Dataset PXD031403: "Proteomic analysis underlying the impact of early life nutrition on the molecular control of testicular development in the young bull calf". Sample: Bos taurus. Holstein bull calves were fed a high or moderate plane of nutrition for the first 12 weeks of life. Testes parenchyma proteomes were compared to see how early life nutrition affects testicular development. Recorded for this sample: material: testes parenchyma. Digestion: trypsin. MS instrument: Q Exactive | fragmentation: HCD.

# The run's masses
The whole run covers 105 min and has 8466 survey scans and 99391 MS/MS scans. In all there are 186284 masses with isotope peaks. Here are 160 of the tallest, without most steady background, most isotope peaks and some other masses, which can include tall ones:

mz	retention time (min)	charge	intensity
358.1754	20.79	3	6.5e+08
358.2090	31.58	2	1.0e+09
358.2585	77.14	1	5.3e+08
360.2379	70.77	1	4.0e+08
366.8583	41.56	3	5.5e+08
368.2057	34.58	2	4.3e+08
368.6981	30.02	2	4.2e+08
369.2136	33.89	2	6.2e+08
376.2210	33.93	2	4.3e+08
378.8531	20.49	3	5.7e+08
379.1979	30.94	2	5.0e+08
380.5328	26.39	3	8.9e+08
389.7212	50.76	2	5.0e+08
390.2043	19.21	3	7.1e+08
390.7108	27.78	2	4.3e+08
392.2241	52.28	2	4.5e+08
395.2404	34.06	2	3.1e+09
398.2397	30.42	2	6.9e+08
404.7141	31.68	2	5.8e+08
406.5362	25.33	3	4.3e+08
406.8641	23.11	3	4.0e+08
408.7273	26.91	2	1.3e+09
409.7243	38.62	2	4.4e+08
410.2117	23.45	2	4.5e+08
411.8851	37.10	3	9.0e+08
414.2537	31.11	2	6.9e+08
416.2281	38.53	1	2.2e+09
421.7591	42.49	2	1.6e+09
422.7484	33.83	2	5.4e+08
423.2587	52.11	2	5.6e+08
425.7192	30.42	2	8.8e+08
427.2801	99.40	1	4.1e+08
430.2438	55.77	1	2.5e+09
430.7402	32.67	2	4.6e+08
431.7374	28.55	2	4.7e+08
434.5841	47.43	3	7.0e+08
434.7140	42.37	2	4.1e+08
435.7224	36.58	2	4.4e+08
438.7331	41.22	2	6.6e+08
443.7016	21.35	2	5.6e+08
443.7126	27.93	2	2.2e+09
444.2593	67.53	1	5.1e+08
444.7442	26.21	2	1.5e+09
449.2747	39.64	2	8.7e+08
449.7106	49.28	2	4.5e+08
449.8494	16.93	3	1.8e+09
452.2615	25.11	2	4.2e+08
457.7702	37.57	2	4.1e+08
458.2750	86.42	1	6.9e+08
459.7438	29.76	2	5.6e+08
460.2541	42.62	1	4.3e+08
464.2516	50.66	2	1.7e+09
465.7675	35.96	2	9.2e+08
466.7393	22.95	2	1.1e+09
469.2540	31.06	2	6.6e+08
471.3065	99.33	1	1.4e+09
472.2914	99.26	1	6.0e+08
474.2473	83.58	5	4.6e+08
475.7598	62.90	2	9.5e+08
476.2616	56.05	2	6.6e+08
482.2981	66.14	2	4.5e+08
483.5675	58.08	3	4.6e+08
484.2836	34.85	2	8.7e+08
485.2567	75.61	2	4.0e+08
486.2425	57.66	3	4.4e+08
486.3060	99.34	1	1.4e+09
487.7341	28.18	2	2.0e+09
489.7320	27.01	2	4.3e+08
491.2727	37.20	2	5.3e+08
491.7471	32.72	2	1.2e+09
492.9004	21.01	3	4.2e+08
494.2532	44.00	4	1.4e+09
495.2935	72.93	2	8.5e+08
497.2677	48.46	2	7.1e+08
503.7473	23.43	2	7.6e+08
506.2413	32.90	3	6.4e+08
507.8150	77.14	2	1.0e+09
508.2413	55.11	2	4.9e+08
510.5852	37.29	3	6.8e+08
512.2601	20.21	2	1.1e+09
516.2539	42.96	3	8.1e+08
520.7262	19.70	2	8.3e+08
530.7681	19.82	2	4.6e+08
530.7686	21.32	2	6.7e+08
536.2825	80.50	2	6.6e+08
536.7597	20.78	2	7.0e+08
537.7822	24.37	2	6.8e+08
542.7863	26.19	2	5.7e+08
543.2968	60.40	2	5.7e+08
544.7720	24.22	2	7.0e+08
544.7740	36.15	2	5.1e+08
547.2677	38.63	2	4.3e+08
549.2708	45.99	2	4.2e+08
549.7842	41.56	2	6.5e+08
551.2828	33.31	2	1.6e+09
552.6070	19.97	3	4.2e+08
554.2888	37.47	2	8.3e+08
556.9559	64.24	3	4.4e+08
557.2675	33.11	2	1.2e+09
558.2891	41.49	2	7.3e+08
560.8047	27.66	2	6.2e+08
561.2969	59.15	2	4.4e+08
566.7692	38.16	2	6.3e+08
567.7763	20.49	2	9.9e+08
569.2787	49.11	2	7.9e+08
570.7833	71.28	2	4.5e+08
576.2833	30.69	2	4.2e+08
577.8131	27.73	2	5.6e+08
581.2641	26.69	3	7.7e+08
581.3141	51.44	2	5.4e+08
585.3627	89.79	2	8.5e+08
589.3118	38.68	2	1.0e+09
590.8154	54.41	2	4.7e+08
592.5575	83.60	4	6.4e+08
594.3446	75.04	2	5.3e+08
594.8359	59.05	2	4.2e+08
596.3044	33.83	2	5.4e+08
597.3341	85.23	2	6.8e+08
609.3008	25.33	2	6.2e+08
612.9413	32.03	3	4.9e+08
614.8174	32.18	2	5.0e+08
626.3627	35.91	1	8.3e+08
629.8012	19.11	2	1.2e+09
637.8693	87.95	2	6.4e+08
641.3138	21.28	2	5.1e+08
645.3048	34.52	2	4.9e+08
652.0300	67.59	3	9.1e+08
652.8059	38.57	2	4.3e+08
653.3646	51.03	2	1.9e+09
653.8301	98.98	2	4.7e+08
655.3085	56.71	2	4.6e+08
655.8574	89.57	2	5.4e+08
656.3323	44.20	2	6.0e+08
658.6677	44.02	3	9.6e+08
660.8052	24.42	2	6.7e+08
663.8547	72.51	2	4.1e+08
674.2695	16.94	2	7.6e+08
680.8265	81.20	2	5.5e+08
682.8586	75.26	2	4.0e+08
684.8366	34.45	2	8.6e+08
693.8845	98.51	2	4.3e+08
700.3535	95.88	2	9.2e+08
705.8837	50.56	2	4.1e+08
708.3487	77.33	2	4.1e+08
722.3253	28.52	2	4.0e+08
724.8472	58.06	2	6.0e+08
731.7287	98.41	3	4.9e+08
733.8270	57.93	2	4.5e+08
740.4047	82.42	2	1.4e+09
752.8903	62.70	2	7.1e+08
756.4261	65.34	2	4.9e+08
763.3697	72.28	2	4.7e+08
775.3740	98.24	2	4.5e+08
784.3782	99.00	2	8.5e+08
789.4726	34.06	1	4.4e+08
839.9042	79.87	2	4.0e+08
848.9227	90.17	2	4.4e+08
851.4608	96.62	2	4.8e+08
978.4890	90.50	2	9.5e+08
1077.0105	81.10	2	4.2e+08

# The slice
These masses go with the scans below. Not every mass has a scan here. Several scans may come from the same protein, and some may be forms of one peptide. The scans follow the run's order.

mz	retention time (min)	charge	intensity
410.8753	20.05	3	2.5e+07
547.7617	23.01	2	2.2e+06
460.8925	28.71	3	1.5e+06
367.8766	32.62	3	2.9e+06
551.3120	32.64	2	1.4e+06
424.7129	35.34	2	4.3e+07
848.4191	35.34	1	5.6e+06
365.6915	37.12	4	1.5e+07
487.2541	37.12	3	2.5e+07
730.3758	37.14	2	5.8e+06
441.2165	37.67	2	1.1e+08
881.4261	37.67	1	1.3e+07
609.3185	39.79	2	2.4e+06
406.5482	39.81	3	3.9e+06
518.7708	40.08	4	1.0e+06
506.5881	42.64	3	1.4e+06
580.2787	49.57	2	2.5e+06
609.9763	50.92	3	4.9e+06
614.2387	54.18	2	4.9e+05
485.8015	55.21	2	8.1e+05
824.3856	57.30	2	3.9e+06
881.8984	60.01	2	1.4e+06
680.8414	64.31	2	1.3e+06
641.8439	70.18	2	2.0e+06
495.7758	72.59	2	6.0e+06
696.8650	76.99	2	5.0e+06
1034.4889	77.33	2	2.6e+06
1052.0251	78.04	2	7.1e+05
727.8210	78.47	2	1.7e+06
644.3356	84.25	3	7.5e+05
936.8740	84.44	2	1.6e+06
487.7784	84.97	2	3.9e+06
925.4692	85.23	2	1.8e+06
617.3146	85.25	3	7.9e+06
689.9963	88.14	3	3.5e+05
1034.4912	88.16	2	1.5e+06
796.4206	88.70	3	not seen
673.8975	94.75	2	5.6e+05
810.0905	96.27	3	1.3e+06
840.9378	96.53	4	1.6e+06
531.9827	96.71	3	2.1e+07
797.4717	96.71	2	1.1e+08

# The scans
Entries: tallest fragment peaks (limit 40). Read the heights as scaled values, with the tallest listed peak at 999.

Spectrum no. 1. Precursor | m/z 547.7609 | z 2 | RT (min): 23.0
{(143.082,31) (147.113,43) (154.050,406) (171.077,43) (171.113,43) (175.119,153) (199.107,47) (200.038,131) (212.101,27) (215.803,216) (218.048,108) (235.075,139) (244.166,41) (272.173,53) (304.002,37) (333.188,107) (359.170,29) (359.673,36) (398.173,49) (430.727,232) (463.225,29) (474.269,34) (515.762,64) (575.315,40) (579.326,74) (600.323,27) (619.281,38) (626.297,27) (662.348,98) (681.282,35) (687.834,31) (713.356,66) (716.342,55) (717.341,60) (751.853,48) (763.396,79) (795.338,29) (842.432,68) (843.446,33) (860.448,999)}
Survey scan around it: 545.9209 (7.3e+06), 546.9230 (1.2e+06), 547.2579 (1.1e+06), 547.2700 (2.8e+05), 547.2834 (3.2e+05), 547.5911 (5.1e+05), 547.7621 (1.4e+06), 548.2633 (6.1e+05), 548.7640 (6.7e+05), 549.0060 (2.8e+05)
Ions assigned:
mz,ion
175.119,y1
474.269,y4
575.315,y5
662.348,y6
763.396,y7
860.448,y8
430.727,y8++
235.075,b2
842.432,y8-H2O
171.077,b2-CH4SO
515.762,p-CH4SO++
171.113,int PT-CO
199.107,int PT
What it could be:
#1 SM(+15.99)PTSTALDR (almost certain)
Protein: PGM5 protein (PGM5, A6QNJ7)

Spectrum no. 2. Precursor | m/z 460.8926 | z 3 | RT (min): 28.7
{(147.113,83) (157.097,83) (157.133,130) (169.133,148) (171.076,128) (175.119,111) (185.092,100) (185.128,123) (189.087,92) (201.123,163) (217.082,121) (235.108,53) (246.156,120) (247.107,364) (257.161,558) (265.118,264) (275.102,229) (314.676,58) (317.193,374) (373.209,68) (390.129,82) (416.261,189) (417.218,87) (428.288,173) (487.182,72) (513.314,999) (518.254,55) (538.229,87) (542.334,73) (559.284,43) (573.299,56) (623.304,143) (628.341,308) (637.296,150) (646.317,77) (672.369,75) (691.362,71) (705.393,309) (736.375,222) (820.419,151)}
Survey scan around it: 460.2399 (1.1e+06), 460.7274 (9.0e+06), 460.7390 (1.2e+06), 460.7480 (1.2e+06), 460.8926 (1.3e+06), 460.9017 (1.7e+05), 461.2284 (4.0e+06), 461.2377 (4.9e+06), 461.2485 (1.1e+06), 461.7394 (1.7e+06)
Ions assigned:
mz,ion
147.113,y1
518.254,y4
257.161,y2-H2O
What it could be:
#1 VDLEDYKN(+0.98)QQK (less likely)
#2 VDLEDYKNQ(+0.98)QK (less likely)
The site of the modification is ambiguous.
Protein: Fibrinogen alpha chain (FGA, P02672), if the peptide is right

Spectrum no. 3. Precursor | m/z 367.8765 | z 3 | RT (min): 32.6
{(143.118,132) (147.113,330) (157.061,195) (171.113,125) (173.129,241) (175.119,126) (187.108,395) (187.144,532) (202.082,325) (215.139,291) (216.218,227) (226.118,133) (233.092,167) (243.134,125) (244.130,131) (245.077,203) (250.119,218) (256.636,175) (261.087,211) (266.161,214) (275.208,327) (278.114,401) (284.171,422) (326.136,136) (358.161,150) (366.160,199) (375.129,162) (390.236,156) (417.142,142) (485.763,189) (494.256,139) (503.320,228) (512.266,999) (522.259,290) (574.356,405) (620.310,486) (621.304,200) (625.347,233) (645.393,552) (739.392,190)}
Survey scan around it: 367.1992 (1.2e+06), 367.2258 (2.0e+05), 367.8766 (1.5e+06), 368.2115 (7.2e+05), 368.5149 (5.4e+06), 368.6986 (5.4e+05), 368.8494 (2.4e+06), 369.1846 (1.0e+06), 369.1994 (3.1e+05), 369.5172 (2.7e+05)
Ions assigned:
mz,ion
147.113,y1
275.208,y2
390.236,y3
503.320,y4
574.356,y5
645.393,y6
243.134,b2
358.161,b3
187.108,y3-NH3++
485.763,y9-H2O++
215.139,a2
What it could be:
#1 IEDVAALDKK (almost certain)
Protein: Glycogen phosphorylase, liver form (PYGL, Q0VCM4)

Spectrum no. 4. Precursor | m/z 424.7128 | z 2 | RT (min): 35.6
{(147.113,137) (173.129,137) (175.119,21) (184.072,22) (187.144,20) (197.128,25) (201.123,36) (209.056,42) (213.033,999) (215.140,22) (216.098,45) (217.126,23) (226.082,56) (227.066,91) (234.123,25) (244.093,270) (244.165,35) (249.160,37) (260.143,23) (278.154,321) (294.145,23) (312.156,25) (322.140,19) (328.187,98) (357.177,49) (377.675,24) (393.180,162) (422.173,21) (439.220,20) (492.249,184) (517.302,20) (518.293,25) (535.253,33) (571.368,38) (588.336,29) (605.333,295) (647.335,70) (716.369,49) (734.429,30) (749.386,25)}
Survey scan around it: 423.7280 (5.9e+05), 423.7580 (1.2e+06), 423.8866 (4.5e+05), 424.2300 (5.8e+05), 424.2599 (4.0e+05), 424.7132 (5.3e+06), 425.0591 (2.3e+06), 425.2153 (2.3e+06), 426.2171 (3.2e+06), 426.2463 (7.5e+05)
Ions assigned:
mz,ion
147.113,y1
278.154,y2
393.180,y3
492.249,y4
605.333,y5
244.093,b2
357.177,b3
260.143,y2-H2O
716.369,y6-NH3
226.082,b2-H2O
227.066,b2-NH3
439.220,b4-NH3
216.098,a2
328.187,int LVD
What it could be:
#1 DQLVDMK (almost certain)
Protein: Fibrinogen alpha chain (FGA, P02672)

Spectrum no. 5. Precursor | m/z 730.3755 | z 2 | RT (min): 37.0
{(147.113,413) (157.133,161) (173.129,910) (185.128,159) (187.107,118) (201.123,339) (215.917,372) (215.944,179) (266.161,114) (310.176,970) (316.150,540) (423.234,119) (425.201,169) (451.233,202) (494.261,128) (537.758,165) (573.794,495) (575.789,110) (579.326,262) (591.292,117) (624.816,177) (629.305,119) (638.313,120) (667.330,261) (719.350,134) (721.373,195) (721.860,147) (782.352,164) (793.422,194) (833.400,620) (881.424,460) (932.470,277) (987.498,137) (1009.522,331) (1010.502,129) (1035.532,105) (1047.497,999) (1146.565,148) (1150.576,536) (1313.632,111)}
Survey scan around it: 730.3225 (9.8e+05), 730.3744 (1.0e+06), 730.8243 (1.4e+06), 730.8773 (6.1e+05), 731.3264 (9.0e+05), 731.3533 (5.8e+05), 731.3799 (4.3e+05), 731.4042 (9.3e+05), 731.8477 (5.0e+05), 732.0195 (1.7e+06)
Ions assigned:
mz,ion
147.113,y1
310.176,y2
425.201,y3
667.330,y5
782.352,y6
881.424,y7
1009.522,y8
1146.565,y9
573.794,y9++
638.313,y10++
185.128,b2
451.233,b4
579.326,b5
793.422,b7
1150.576,b10
575.789,b10++
1313.632,b11
629.305,y10-H2O++
157.133,a2
423.234,a4
721.373,p-H2O++
721.860,p-NH3++
266.161,int HK
What it could be:
#1 ALEHKVDLEDYK (almost certain)
Protein: Fibrinogen alpha chain (FGA, P02672)

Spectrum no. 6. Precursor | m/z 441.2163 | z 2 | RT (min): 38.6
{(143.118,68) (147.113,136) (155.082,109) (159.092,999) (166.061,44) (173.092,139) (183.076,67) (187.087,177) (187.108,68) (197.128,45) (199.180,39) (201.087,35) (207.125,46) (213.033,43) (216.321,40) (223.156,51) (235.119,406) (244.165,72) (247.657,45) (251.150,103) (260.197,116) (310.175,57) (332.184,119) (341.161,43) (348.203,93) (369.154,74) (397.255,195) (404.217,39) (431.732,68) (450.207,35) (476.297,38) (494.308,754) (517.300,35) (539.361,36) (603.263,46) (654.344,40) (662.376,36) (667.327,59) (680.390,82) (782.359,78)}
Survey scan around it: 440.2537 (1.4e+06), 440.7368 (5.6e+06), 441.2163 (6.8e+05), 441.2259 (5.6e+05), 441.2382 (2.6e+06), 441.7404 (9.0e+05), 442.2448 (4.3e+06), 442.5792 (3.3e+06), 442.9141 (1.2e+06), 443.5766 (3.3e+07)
Against scan 5, the neutral mass is about 578.32 Da lighter. The peaks in common include scan 5's y1, y2, y5 and y6.
Ions assigned:
mz,ion
147.113,y1
310.175,y2
667.327,y5
782.359,y6
187.108,a2
What it could be:
#1 VDLEDYK (highly likely)
Protein: Fibrinogen alpha chain (FGA, P02672)

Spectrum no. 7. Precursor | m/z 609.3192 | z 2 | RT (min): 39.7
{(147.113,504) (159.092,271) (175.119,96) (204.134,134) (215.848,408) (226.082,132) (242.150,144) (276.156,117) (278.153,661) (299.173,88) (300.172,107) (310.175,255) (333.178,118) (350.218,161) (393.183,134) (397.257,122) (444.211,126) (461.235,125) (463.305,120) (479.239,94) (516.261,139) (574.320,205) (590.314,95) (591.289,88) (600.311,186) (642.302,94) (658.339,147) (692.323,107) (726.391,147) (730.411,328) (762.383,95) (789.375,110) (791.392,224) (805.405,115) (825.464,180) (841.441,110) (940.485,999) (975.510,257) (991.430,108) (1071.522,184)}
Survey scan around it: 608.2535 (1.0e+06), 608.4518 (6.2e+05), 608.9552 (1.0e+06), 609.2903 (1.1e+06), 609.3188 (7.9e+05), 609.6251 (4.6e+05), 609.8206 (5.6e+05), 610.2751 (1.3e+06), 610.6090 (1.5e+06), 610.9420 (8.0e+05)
Relative to scan 4, this peptide measures about 369.21 Da heavier. Recurring here: that scan's y1, y2 and y3. Moved by the same mass: scan 4's b3 to 726.391 (b6 here).
Ions assigned:
mz,ion
147.113,y1
278.153,y2
393.183,y3
726.391,b6
825.464,b7
940.485,b8
1071.522,b9
600.311,p-H2O++
What it could be:
#1 NVRDQLVDMK (highly likely)
Protein: Fibrinogen alpha chain (FGA, P02672)

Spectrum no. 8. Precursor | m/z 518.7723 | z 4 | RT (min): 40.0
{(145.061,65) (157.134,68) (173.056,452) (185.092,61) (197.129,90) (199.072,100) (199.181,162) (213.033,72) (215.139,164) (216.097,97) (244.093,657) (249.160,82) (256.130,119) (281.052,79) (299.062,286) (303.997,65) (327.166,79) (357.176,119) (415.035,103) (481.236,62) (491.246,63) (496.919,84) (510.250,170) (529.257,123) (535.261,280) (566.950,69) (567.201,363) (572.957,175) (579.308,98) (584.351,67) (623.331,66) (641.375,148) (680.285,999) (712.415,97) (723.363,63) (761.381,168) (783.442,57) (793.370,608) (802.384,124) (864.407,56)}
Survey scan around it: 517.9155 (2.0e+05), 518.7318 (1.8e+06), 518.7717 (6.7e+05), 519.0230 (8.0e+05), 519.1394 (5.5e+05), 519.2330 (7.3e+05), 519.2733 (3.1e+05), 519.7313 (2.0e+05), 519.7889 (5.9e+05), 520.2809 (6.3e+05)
Ions assigned:
mz,ion
579.308,y5
481.236,y9++
623.331,y11++
496.919,y13+++
802.384,y14++
535.261,y14+++
572.957,y15+++
215.139,a2
What it could be:
#1 ELLIDNEK(+57.02)VTSGHTTTTR (less likely)
Protein: Fibrinogen alpha chain (FGA, P02672), if the peptide is right

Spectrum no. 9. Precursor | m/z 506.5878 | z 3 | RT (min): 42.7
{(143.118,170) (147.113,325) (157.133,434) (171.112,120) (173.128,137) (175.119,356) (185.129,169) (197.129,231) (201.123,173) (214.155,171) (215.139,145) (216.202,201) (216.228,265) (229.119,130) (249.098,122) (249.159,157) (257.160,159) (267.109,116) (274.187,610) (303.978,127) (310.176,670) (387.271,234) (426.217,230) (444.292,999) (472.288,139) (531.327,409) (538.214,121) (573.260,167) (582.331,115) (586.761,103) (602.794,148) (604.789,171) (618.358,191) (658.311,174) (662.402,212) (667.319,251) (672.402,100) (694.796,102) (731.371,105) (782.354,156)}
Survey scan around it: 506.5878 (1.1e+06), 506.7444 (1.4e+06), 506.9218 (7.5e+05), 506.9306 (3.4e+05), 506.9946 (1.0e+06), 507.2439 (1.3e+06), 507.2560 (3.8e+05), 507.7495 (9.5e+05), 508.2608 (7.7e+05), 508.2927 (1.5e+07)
Relative to scan 5, this peptide measures about 58.01 Da heavier. Shared peaks include that scan's b2, y1, y2, y5 and y6. Shifted by that mass, divided by the ion's charge: scan 5's b10++ to 604.789, y9++ to 602.794.
Ions assigned:
mz,ion
147.113,y1
310.176,y2
667.319,y5
782.354,y6
602.794,y9++
185.129,b2
426.217,b7++
604.789,b10++
658.311,y10-H2O++
157.133,a2
What it could be:
#1 ALEHK(+58.01)VDLEDYK (more likely than not)
Protein: Fibrinogen alpha chain (FGA, P02672), if the peptide is right

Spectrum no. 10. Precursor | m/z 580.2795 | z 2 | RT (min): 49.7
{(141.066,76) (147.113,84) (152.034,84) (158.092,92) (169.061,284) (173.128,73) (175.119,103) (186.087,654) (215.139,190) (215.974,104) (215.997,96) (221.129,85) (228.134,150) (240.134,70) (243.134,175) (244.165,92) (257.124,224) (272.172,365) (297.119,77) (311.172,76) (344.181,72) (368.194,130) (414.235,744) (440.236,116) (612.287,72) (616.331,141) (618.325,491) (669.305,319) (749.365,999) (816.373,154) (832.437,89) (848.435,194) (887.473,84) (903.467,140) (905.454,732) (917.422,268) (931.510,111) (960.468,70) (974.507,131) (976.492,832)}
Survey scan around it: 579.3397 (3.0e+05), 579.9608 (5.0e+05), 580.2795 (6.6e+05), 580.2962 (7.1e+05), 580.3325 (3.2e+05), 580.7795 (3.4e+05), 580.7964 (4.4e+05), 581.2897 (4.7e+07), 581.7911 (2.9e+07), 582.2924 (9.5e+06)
Ions assigned:
mz,ion
175.119,y1
440.236,y4
612.287,y6
669.305,y7
816.373,y8
917.422,y9
243.134,b2
344.181,b3
158.092,y1-NH3
215.139,a2
What it could be:
#1 LETFGGDGHAR (almost certain)
Protein: Fibrinogen alpha chain (FGA, P02672)

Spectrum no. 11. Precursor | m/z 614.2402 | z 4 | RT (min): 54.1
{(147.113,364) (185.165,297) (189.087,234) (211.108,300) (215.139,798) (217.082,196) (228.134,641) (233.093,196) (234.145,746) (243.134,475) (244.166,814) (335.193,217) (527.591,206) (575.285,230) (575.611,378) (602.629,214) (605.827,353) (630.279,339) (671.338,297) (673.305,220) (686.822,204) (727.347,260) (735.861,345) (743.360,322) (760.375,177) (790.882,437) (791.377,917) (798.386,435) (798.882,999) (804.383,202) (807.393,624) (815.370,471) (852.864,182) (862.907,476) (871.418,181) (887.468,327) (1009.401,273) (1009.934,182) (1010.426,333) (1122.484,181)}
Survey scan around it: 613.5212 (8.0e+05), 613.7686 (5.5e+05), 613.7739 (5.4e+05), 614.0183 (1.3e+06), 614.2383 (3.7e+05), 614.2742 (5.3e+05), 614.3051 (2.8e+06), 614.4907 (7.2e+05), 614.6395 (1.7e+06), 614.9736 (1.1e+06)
Ions assigned:
mz,ion
760.375,y6
673.305,y10++
217.082,b2
743.360,y6-NH3
189.087,a2
What it could be:
#1 SEDGSDC(+57.02)GDADFDWHHTFP(+15.99)SR (less likely)
Protein: Fibrinogen alpha chain (FGA, P02672), if the peptide is right

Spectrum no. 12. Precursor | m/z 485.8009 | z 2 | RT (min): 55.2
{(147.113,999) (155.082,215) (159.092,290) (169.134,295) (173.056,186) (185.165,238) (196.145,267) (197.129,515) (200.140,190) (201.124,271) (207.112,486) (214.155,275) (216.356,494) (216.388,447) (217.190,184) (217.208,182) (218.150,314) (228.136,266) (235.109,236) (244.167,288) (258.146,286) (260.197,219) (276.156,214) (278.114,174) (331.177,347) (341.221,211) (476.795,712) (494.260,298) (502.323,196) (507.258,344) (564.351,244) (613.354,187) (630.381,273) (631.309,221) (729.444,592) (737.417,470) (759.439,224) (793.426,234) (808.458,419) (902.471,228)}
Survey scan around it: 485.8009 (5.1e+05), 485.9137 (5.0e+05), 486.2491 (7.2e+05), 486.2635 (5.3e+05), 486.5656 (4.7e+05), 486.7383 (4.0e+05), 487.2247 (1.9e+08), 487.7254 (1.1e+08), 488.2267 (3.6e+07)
Ions assigned:
mz,ion
147.113,y1
276.156,y2
502.323,y4
630.381,y5
729.444,y6
341.221,b3
258.146,y2-H2O
613.354,y5-NH3
564.351,b5-H2O
214.155,a2
476.795,p-H2O++
What it could be:
#1 QIVQLIEK (almost certain)
Protein: Mast/stem cell growth factor receptor Kit (KIT, P43481)

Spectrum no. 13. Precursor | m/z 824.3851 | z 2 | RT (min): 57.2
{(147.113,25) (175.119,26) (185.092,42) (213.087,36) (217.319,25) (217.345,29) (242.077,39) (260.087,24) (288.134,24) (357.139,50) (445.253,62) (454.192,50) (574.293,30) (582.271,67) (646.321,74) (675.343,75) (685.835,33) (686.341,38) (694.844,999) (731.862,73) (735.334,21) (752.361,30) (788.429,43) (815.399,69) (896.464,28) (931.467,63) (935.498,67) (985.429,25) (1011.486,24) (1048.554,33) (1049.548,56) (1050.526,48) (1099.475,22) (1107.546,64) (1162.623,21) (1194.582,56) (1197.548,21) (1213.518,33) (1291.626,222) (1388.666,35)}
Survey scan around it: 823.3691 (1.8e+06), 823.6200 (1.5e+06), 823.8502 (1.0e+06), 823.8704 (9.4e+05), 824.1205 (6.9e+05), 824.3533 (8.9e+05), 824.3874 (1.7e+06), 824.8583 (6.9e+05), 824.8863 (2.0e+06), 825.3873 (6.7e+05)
Ions assigned:
mz,ion
175.119,y1
445.253,y5
574.293,y6
675.343,y7
788.429,y8
935.498,y9
1050.526,y10
1107.546,y11
1194.582,y12
1291.626,y13
646.321,y13++
1388.666,y14
694.844,y14++
752.361,y15++
260.087,b3
357.139,b4
454.192,b5
685.835,y14-H2O++
686.341,y14-NH3++
242.077,b3-H2O
185.092,int PS
213.087,int DP
What it could be:
#1 GSDPPSGDFLTEGGGVR (almost certain)
Protein: Fibrinogen alpha chain (FGA, P02672)

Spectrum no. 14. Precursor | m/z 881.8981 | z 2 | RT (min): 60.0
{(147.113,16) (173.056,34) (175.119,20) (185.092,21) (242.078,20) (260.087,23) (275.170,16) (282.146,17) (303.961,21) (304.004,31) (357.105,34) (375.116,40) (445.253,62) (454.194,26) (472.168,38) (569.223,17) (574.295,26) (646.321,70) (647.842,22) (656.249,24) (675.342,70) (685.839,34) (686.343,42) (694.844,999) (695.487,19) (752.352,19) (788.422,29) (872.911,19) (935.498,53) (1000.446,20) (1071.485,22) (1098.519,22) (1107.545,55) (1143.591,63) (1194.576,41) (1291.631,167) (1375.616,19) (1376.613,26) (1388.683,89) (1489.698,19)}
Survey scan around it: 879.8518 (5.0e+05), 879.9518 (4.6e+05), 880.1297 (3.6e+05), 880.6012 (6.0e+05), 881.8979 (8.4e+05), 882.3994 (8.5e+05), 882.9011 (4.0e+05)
Against scan 13, this peptide measures about 115.03 Da heavier. Shared peaks include that scan's y9, y11, y12, y13, y13++, y14, y14++ and y15++. Shifted by that mass: that scan's b3 to 375.116 (b4 here), b4 to 472.168 (b5 here), b5 to 569.223 (b6 here).
Ions assigned:
mz,ion
175.119,y1
445.253,y5
574.295,y6
675.342,y7
788.422,y8
935.498,y9
1107.545,y11
1194.576,y12
1291.631,y13
646.321,y13++
1388.683,y14
694.844,y14++
752.352,y15++
173.056,b2
260.087,b3
375.116,b4
472.168,b5
569.223,b6
656.249,b7
685.839,y14-H2O++
242.078,b3-H2O
357.105,b4-H2O
185.092,int PS
282.146,int PPS
454.194,int PPSGD
686.343,y14-H2O++ isotope
What it could be:
#1 DGSDPPSGDFLTEGGGVR (almost certain)
Protein: Fibrinogen alpha chain (FGA, P02672)

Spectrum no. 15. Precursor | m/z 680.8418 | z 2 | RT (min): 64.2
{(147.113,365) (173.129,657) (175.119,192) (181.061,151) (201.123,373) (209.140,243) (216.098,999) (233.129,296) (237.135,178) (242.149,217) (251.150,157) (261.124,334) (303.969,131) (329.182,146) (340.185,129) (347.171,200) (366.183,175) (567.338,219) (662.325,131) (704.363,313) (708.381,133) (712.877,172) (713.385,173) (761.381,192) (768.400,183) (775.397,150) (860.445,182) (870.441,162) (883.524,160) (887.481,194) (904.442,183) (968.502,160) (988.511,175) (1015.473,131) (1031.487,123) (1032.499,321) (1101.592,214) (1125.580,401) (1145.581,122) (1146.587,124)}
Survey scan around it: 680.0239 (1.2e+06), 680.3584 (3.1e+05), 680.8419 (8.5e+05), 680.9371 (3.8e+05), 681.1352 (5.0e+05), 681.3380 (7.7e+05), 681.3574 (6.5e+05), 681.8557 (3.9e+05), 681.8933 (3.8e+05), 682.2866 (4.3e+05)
Ions assigned:
mz,ion
147.113,y1
704.363,y5
775.397,y6
904.442,y7
1032.499,y8
1145.581,y9
216.098,b2
329.182,b3
347.171,y2-H2O
1015.473,y8-NH3
340.185,int PLE
1146.587,y9 isotope
What it could be:
#1 SQLQEAPLEW(+31.99)K (highly likely)
Protein: Fibrinogen alpha chain (FGA, P02672)

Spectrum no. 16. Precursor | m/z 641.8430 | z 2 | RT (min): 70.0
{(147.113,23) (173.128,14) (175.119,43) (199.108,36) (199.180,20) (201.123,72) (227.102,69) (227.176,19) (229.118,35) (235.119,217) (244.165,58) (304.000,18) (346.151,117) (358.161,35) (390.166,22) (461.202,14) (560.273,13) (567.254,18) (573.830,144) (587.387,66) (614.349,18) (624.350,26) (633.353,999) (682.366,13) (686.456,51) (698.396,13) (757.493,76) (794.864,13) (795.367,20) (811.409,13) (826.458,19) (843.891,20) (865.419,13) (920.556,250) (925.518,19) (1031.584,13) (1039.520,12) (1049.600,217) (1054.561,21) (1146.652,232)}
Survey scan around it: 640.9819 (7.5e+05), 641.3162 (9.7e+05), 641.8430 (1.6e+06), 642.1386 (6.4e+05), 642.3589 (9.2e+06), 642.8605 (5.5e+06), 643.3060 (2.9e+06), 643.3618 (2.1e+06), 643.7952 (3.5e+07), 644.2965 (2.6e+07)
Ions assigned:
mz,ion
147.113,y1
244.165,y2
698.396,y6
826.458,y7
925.518,y8
1054.561,y9
229.118,b2
358.161,b3
1039.520,b9
624.350,y5-NH3
560.273,b10-NH3++
201.123,a2
What it could be:
#1 DIEVQGFHIPK (highly likely)
Protein: Cytochrome P450 2D14 (CYP2D14, Q01361)
Likely co-fragmented peptide: HPEYAVSVLLR, 2+, precursor 642.36. Ions: y1 175.119, b2 235.119, y5 587.387, y6 686.456, y7 757.493, y8 920.556, y9 1049.600, y10 1146.652

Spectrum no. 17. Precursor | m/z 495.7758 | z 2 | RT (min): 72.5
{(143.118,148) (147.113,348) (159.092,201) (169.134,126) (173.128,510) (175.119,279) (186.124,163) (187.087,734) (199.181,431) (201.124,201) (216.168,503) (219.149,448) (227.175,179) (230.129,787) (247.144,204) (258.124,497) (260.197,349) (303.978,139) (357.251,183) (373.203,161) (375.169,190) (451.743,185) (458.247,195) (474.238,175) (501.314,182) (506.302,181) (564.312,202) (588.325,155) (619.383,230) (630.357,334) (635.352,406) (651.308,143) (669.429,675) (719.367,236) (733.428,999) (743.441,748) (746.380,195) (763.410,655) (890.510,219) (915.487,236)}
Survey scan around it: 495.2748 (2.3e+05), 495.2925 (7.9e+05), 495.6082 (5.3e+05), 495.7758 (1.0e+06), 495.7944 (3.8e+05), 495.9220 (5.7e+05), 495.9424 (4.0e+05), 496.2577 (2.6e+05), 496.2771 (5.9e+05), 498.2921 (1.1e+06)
Ions assigned:
mz,ion
147.113,y1
260.197,y2
506.302,y4
619.383,y5
733.428,y6
258.124,b2
669.429,y6-CH4SO
451.743,y7-NH3++
230.129,a2
375.169,int NIM(+15.99)
474.238,int NIM(+15.99)V
159.092,immonium W
What it could be:
#1 AWNIM(+15.99)VLK (almost certain)
Protein: Glycogen phosphorylase, liver form (PYGL, Q0VCM4)
Likely co-fragmented peptide: VFLENVIR, 2+, precursor 495.29. Ions: y1 175.119, b2 247.144, y4 501.314, y5 630.357, y6 743.441, y7 890.510

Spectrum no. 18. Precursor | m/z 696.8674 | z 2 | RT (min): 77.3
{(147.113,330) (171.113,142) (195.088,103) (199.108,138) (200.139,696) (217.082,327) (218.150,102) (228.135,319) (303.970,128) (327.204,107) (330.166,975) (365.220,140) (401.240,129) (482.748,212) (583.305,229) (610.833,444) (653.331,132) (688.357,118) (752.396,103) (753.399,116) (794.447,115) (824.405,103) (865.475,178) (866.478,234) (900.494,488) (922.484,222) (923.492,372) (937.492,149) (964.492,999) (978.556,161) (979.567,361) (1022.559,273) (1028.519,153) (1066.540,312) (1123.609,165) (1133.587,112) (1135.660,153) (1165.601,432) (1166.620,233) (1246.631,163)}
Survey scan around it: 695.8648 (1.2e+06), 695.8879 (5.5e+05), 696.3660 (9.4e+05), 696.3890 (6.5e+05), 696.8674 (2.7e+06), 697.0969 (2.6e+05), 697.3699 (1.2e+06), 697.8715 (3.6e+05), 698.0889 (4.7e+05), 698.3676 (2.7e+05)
Ions assigned:
mz,ion
147.113,y1
218.150,y2
365.220,y3
824.405,y7
937.492,y8
1066.540,y9
1165.601,y10
583.305,y10++
228.135,b2
327.204,b3
1028.519,b9
1246.631,b11
200.139,a2
688.357,p-NH3++
What it could be:
#1 NIVELMRGDFAK (almost certain)
Protein: Fibrinogen alpha chain (FGA, P02672)
Likely co-fragmented peptide: GAQGVILVYDVTR, 2+, precursor 695.89. Ions: y5 653.331, y6 752.396, y7 865.475, y8 978.556

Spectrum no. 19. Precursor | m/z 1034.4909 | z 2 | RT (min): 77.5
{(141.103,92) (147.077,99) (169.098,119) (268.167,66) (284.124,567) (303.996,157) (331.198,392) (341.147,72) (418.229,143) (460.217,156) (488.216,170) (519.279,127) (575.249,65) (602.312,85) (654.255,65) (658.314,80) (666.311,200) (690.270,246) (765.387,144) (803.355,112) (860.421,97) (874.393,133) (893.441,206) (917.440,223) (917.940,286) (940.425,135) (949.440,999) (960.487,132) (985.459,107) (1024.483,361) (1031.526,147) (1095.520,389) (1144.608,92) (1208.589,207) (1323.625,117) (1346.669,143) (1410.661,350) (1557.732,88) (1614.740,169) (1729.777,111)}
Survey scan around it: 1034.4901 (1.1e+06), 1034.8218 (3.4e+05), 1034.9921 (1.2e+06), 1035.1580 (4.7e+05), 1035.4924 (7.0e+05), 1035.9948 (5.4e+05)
Ions assigned:
mz,ion
331.198,y3
418.229,y4
519.279,y5
666.311,y6
765.387,y7
893.441,y8
1024.483,y9
1095.520,y10
1208.589,y11
1323.625,y12
1410.661,y13
1557.732,y14
1614.740,y15
1729.777,y16
949.440,y18++
268.167,b3
658.314,b7
602.312,y6-CH4SO
960.487,y9-CH4SO
1031.526,y10-CH4SO
1144.608,y11-CH4SO
1346.669,y13-CH4SO
917.440,y18-CH4SO++
940.425,y18-H2O++
141.103,int AP-CO
169.098,int AP
284.124,int PAD
341.147,int PADG
488.216,int PADGF
575.249,int PADGFS
917.940,y18-CH4SO++ isotope
What it could be:
#1 VAPADGFSDLAMQVM(+15.99)TSPSK (almost certain)
Protein: Golgi apparatus protein 1 (GLG1, A0AAA9SE43)

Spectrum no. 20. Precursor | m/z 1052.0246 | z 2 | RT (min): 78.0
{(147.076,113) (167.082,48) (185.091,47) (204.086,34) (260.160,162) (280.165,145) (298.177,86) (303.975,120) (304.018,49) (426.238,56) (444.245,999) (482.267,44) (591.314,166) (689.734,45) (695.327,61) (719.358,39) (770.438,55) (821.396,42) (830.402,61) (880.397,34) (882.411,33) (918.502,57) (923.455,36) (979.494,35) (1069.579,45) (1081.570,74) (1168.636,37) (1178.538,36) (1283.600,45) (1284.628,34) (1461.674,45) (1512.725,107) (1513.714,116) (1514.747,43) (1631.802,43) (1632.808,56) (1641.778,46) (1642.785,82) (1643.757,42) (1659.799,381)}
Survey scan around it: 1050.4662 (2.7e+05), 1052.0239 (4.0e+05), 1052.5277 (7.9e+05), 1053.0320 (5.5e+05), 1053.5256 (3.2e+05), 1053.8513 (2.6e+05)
Ions assigned:
mz,ion
147.076,y1
260.160,y2
444.245,y4
591.314,y5
482.267,b5
918.502,b9
1081.570,b10
1512.725,b14
1659.799,b15
830.402,b15++
426.238,y4-H2O
280.165,b3-NH3
1641.778,b15-H2O
1642.785,b15-NH3
821.396,b15-H2O++
1631.802,a15
167.082,int PS-H2O
185.091,int PS
298.177,int PSL
1632.808,a15 isotope
What it could be:
#1 KAPQGPPEIYSDTQFPSLQ (highly likely)
Protein: CDV3 homolog (CDV3, E1BEM3)

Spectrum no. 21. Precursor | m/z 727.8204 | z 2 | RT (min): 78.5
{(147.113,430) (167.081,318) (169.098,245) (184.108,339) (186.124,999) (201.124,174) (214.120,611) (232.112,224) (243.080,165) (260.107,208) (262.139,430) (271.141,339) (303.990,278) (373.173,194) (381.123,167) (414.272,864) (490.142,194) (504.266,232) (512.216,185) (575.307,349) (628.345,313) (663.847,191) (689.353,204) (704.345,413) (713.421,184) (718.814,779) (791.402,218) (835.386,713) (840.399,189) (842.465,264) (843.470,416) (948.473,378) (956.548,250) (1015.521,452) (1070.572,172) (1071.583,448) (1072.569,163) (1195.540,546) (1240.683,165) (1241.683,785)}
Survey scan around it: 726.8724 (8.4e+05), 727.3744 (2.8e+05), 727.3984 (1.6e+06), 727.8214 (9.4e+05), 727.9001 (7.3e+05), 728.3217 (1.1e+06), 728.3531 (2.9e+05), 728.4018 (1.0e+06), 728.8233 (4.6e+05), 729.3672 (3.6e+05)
Ions assigned:
mz,ion
147.113,y1
262.139,y2
504.266,y4
575.307,y5
704.345,y6
835.386,y7
948.473,y8
1195.540,y10
260.107,b2
373.173,y3-H2O
243.080,b2-NH3
490.142,b4-NH3
232.112,a2
718.814,p-H2O++
What it could be:
#1 QMSC(+57.02)LMEALEDK (almost certain)
Protein: Golgi apparatus protein 1 (GLG1, A0AAA9SE43)
Likely co-fragmented peptide: NVGLDIEAEVPAVK, 2+, precursor 727.40. Ions: b2 214.120, b3 271.141, y4 414.272, y7 713.421, y8 842.465, y10 1070.572, y12 1240.683

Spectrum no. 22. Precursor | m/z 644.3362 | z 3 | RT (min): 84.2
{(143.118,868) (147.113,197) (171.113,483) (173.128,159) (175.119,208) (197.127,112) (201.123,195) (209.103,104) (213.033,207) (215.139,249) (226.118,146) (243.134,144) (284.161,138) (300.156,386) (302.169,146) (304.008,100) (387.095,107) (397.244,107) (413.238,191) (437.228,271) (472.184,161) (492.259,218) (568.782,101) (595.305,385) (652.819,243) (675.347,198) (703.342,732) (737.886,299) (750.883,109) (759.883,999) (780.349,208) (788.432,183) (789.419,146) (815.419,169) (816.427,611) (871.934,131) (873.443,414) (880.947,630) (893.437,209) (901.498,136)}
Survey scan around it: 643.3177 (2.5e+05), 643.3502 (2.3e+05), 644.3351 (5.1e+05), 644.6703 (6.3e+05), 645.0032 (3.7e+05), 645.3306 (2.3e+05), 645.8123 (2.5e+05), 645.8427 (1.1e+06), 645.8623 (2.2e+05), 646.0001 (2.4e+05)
Ions assigned:
mz,ion
175.119,y1
815.419,y7
595.305,y10++
652.819,y11++
703.342,y12++
759.883,y13++
816.427,y14++
880.947,y15++
171.113,b2
300.156,b3
413.238,b4
873.443,b8
750.883,y13-H2O++
871.934,y15-H2O++
143.118,a2
173.128,int LS-CO
197.127,int PV
201.123,int LS
215.139,int LT
243.134,int IE
What it could be:
#1 GIEILTDMSRPVELSDR (almost certain)
Protein: a variant or close relative of T-complex protein 1 subunit delta (CCT4, Q2T9X2)

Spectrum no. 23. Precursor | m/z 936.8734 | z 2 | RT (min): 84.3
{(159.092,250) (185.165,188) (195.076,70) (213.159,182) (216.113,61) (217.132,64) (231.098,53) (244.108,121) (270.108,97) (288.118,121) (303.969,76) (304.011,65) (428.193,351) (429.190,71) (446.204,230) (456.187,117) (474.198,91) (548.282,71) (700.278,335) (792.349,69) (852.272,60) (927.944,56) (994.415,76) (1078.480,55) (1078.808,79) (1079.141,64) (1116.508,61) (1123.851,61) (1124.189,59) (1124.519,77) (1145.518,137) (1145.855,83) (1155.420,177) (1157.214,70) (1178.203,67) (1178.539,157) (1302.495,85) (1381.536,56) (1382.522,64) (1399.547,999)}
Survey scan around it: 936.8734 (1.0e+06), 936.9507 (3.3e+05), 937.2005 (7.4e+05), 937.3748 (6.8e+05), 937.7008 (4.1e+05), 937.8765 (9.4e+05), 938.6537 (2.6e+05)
Ions assigned: nothing assigned
What it could be: not identified

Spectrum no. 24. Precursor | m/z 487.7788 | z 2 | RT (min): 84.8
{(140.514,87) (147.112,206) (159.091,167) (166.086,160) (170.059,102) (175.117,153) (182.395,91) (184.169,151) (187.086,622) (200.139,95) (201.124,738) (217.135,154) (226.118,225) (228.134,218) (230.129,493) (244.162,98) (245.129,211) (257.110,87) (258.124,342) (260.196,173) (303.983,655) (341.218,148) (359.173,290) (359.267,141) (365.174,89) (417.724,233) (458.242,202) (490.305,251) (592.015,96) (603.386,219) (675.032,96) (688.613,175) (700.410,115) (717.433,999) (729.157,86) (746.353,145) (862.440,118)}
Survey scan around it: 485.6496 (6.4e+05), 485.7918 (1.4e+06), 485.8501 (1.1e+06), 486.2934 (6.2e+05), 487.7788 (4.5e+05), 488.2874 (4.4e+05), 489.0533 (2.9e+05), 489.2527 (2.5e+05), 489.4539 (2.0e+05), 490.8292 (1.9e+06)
Compared with scan 17, this peptide measures about 15.99 Da lighter. The peaks in common include that scan's b2, y1 and y2. Shifted by that mass: scan 17's y4 to 490.305, y5 to 603.386, y6 to 717.433.
Ions assigned:
mz,ion
147.112,y1
260.196,y2
359.267,y3
490.305,y4
603.386,y5
717.433,y6
258.124,b2
700.410,y6-NH3
230.129,a2
359.173,int NIM
458.242,int NIMV
159.091,immonium W
What it could be:
#1 AWNIMVLK (almost certain)
Protein: Glycogen phosphorylase, liver form (PYGL, Q0VCM4)

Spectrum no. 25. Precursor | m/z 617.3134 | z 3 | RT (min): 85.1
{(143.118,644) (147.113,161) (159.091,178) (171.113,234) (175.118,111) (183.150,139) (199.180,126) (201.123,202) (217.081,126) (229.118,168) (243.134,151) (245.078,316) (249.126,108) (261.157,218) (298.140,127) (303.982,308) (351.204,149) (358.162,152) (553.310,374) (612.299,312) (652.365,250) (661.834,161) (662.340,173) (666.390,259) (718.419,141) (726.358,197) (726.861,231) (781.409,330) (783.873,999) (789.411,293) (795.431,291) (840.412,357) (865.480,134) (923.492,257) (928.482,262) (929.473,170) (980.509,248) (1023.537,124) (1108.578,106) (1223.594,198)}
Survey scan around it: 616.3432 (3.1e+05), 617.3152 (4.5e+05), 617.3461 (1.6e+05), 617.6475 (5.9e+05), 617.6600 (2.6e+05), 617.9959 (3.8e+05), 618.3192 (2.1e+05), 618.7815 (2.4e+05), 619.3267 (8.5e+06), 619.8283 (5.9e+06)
Ions assigned:
mz,ion
147.113,y1
261.157,y2
718.419,y6
865.480,y7
980.509,y8
1108.578,y9
1223.594,y10
612.299,y10++
661.834,y11++
726.358,y12++
783.873,y13++
840.412,y14++
171.113,b2
351.204,y6-NH3++
143.118,a2
201.123,int ID-CO
217.081,int DE-CO
229.118,int ID
245.078,int DE
358.162,int IDE
662.340,y11++ isotope
726.861,y12++ isotope
What it could be:
#1 GLIDEVDQDFTSRINK (almost certain)
Protein: Fibrinogen alpha chain (FGA, P02672)

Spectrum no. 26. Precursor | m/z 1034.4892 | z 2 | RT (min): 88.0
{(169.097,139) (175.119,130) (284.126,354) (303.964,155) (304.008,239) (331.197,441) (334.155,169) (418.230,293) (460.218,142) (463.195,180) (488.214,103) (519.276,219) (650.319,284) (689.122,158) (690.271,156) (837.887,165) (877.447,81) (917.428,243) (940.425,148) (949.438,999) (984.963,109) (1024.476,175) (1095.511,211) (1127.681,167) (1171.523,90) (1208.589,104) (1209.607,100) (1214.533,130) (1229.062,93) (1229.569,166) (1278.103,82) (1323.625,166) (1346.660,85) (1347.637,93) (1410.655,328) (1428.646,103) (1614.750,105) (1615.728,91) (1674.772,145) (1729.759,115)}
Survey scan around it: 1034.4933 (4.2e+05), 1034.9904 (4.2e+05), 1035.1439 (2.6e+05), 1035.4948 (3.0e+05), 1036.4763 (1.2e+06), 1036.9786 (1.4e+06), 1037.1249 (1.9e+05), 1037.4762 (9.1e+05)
Same precursor as scan 19, but 10 min later. A modification may sit on another residue here, which would move the fragments between the two sites. Shared peaks include scan 19's y9, y10, y11, y12, y13, y15, y16 and y18++.
Ions assigned:
mz,ion
331.197,y3
418.230,y4
519.276,y5
650.319,y6
877.447,y8
1024.476,y9
1095.511,y10
1208.589,y11
1323.625,y12
1410.655,y13
1614.750,y15
1729.759,y16
949.438,y18++
984.963,y19++
1346.660,y13-CH4SO
940.425,y18-H2O++
169.097,int AP
284.126,int PAD
460.218,int LAM(+15.99)Q
488.214,int PADGF
What it could be:
#1 VAPADGFSDLAM(+15.99)QVMTSPSK (almost certain)
Protein: Golgi apparatus protein 1 (GLG1, A0AAA9SE43)

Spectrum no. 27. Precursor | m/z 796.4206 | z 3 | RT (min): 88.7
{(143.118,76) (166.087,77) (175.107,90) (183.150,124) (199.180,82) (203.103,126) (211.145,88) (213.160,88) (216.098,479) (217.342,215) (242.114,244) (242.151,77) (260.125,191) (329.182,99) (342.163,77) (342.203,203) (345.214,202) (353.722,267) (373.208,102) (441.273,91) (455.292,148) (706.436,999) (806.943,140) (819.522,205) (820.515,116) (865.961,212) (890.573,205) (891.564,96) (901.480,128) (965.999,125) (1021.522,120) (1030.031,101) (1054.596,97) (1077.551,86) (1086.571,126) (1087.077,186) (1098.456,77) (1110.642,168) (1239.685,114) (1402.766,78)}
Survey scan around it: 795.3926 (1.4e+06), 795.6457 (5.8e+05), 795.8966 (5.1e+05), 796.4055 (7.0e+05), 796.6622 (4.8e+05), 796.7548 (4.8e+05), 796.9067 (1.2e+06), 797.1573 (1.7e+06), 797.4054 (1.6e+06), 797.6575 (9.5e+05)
Ions assigned:
mz,ion
865.961,y14++
901.480,y15++
965.999,y16++
1030.031,y17++
1086.571,y18++
216.098,b2
329.182,b3
1021.522,y17-NH3++
1087.077,y18++ isotope
What it could be:
#1 SQLQEAPLEWKALLEM(+15.99)QQTK (highly likely)
Protein: Fibrinogen alpha chain (FGA, P02672)
Likely co-fragmented peptide: TTGIVMDSGDGVTHTVPIYEGYALPHAILR, 4+, precursor 796.66. Ions: b2 203.103, b3 260.125, b4 373.208, y6 706.436, y7 819.522, y10 1110.642, y11 1239.685

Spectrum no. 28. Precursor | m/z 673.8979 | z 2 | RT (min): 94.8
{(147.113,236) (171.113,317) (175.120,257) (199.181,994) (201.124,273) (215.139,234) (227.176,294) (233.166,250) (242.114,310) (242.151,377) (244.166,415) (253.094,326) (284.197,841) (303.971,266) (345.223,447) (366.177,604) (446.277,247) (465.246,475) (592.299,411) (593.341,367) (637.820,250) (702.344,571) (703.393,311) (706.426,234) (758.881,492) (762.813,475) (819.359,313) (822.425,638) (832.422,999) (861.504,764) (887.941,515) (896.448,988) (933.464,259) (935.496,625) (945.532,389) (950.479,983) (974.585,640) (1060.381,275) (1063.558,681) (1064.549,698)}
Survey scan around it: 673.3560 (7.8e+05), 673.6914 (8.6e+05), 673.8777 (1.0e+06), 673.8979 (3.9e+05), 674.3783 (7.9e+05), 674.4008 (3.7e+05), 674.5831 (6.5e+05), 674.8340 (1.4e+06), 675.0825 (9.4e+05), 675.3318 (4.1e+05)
Ions assigned:
mz,ion
147.113,y1
861.504,y8
974.585,y9
242.114,b3-H2O
What it could be:
#1 GTTLITNLSSVLK (highly likely)
Protein: Cytochrome P450 2D14 (CYP2D14, Q01361)

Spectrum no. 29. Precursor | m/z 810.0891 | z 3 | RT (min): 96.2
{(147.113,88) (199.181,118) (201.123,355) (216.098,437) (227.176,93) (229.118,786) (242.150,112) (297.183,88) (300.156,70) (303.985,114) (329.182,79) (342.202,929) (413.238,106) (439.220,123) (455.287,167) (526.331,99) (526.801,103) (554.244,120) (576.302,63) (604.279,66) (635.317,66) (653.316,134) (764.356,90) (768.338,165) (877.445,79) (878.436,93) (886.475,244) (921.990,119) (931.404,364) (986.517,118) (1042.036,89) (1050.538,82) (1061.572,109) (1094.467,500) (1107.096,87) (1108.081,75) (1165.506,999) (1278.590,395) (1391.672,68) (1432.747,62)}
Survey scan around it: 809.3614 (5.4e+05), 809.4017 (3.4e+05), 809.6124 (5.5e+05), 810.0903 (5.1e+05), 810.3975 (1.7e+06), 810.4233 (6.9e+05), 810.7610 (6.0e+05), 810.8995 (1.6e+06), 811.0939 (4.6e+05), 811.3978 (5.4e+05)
Relative to scan 27, the neutral mass is about 41.01 Da heavier. Recurring here: that scan's b2 and b3. Shifted by that mass, divided by the ion's charge: scan 27's y14++ to 886.475, y15++ to 921.990, y16++ to 986.517, y17++ to 1050.538, y18++ to 1107.096.
Ions assigned:
mz,ion
147.113,y1
635.317,y5
764.356,y6
877.445,y7
439.220,y7++
1061.572,y9
1432.747,y11
886.475,y14++
921.990,y15++
986.517,y16++
1050.538,y17++
1107.096,y18++
216.098,b2
329.182,b3
1042.036,y17-NH3++
What it could be:
#1 SQLQEAPLEWK(+57.02)ALLEMQQTK (more likely than not)
Protein: Fibrinogen alpha chain (FGA, P02672), if the peptide is right

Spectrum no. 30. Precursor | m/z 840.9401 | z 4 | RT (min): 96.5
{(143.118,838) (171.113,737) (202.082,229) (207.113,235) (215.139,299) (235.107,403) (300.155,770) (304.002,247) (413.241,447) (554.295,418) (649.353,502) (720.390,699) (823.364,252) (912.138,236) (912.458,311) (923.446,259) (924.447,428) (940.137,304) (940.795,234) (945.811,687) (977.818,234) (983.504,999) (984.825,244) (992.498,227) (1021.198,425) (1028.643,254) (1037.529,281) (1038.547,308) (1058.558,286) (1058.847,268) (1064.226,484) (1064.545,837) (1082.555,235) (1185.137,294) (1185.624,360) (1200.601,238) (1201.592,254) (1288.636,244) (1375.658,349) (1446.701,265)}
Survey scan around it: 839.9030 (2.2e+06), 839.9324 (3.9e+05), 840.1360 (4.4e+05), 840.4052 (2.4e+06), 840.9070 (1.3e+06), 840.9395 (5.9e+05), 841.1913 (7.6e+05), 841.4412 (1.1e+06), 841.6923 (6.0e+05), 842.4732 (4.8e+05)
Compared with scan 22, this peptide measures about 1429.74 Da heavier. Recurring here: scan 22's b2, b3 and b4.
Ions assigned:
mz,ion
649.353,y6
720.390,y7
992.498,y10
912.138,y25+++
945.811,y26+++
983.504,y27+++
1021.198,y28+++
1064.226,y29+++
171.113,b2
300.155,b3
413.241,b4
1185.137,b21++
143.118,a2
202.082,int NS
215.139,int LT
What it could be:
#1 GIEILTDMSRPVELSDRETLLNSAATSLNSK (highly likely)
Protein: a variant or close relative of T-complex protein 1 subunit delta (CCT4, Q2T9X2)

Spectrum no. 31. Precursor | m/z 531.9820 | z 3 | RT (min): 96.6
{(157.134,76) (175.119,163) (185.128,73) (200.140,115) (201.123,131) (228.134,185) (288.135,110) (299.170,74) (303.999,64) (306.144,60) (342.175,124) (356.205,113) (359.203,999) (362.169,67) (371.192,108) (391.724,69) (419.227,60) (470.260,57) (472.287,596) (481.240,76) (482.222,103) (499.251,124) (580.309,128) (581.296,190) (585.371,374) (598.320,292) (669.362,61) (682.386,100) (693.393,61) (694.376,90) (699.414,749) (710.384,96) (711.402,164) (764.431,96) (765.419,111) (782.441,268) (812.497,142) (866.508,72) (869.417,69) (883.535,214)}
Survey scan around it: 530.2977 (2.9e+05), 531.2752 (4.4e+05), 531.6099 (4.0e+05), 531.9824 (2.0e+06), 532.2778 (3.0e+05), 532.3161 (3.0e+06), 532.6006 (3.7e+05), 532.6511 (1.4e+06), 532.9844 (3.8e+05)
Ions assigned:
mz,ion
175.119,y1
359.203,y3
472.287,y4
585.371,y5
699.414,y6
812.497,y7
883.535,y8
371.192,b3
499.251,b4
598.320,b5
711.402,b6
782.441,b7
342.175,y3-NH3
228.134,y4-NH3++
682.386,y6-NH3
866.508,y8-NH3
481.240,b4-H2O
482.222,b4-NH3
580.309,b5-H2O
581.296,b5-NH3
693.393,b6-H2O
694.376,b6-NH3
764.431,b7-H2O
765.419,b7-NH3
157.134,int IA-CO
185.128,int IA
299.170,int AIN
470.260,int LEQV
What it could be:
#1 QLEQVIAINLLPSR (almost certain)
Protein: Fibrinogen alpha chain (FGA, P02672)

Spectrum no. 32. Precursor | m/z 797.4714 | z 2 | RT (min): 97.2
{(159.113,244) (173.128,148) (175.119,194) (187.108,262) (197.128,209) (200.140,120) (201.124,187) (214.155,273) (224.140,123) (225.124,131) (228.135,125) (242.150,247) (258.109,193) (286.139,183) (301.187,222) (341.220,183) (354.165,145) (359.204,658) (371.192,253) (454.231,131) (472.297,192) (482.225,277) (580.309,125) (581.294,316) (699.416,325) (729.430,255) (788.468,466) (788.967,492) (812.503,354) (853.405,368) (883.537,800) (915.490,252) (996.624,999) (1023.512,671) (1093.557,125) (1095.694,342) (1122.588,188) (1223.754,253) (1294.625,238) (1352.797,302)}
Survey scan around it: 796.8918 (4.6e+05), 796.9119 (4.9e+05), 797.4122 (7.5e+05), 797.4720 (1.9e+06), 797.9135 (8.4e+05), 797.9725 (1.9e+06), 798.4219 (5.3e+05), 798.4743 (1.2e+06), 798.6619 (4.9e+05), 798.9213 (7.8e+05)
The same neutral mass as scan 31, at another charge. The peaks in common include scan 31's b3, y1, y3, y4, y6, y7 and y8.
Ions assigned:
mz,ion
175.119,y1
359.204,y3
472.297,y4
699.416,y6
812.503,y7
883.537,y8
996.624,y9
1095.694,y10
1223.754,y11
1352.797,y12
242.150,b2
371.192,b3
224.140,b2-H2O
225.124,b2-NH3
354.165,b3-NH3
482.225,b4-NH3
580.309,b5-H2O
581.294,b5-NH3
214.155,a2
788.468,p-H2O++
788.967,p-NH3++
200.140,int QV-CO
228.135,int QV
258.109,int EQ
341.220,int QVI
What it could be:
#1 QLEQVIAINLLPSR (almost certain)
Protein: Fibrinogen alpha chain (FGA, P02672)
Likely co-fragmented peptide: SVLGDVGITEVFSDR, 2+, precursor 797.41. Ions: b2 187.108, y7 853.405, y9 1023.512, y10 1122.588, y12 1294.625

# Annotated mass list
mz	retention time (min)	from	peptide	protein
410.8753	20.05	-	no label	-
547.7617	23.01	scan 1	SM(+15.99)PTSTALDR	PGM5
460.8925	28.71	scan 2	VDLEDYKN(+0.98)QQK (only a guess)	FGA, if the peptide is right
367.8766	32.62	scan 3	IEDVAALDKK	PYGL
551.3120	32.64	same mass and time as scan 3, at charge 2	IEDVAALDKK	PYGL
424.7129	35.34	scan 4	DQLVDMK	FGA
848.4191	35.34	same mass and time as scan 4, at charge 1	DQLVDMK	FGA
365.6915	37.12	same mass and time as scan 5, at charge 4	ALEHKVDLEDYK	FGA
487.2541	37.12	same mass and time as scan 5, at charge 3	ALEHKVDLEDYK	FGA
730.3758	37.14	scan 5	ALEHKVDLEDYK	FGA
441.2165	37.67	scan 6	VDLEDYK	FGA
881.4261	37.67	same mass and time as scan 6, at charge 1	VDLEDYK	FGA
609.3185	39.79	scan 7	NVRDQLVDMK	FGA
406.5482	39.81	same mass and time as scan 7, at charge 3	NVRDQLVDMK	FGA
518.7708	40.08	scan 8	ELLIDNEK(+57.02)VTSGHTTTTR (only a guess)	FGA, if the peptide is right
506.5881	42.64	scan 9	ALEHK(+58.01)VDLEDYK (uncertain)	FGA, if the peptide is right
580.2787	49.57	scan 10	LETFGGDGHAR	FGA
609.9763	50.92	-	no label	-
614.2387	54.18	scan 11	SEDGSDC(+57.02)GDADFDWHHTFP(+15.99)SR (only a guess)	FGA, if the peptide is right
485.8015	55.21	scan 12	QIVQLIEK	KIT
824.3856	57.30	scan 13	GSDPPSGDFLTEGGGVR	FGA
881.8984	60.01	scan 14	DGSDPPSGDFLTEGGGVR	FGA
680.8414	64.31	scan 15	SQLQEAPLEW(+31.99)K	FGA
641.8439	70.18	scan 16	DIEVQGFHIPK	CYP2D14
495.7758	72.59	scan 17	AWNIM(+15.99)VLK	PYGL
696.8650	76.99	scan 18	NIVELMRGDFAK	FGA
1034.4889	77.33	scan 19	VAPADGFSDLAMQVM(+15.99)TSPSK	GLG1
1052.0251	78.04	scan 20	KAPQGPPEIYSDTQFPSLQ	CDV3
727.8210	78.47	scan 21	QMSC(+57.02)LMEALEDK	GLG1
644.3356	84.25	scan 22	GIEILTDMSRPVELSDR	a variant or close relative of CCT4
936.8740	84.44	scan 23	no label	-
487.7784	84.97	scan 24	AWNIMVLK	PYGL
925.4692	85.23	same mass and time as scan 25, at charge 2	GLIDEVDQDFTSRINK	FGA
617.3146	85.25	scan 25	GLIDEVDQDFTSRINK	FGA
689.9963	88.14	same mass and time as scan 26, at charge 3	VAPADGFSDLAM(+15.99)QVMTSPSK	GLG1
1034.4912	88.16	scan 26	VAPADGFSDLAM(+15.99)QVMTSPSK	GLG1
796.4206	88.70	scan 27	SQLQEAPLEWKALLEM(+15.99)QQTK	FGA
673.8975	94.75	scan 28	GTTLITNLSSVLK	CYP2D14
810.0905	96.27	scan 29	SQLQEAPLEWK(+57.02)ALLEMQQTK (uncertain)	FGA, if the peptide is right
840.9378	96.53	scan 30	GIEILTDMSRPVELSDRETLLNSAATSLNSK	a variant or close relative of CCT4
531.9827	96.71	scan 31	QLEQVIAINLLPSR	FGA
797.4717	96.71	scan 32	QLEQVIAINLLPSR	FGA

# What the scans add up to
- Scans 3, 17 and 24: 2 peptides of Glycogen phosphorylase, liver form (PYGL, Q0VCM4). These scans cover residues 716-725 and 797-804 of its 851 residues.
- Scans 4, 5, 6, 7, 10, 13, 14, 15, 18, 25, 27, 31 and 32: 12 peptides of Fibrinogen alpha chain (FGA, P02672). These scans cover residues 21-38, 75-90, 111-122, 161-170, 190-201, 206-219, 242-261 and 264-274 of its 615 residues. Scans 2, 8, 9, 11 and 29 may belong here too.
- Scans 16 and 28: 2 peptides of Cytochrome P450 2D14 (CYP2D14, Q01361). These scans cover residues 384-407 of its 500 residues.
- Scans 19, 21 and 26: 2 peptides of Golgi apparatus protein 1 (GLG1, A0AAA9SE43). These scans cover residues 1123-1134 and 1159-1178 of its 1213 residues.
- Scans 22 and 30: 2 peptides of T-complex protein 1 subunit delta (CCT4, Q2T9X2) or of its close relatives.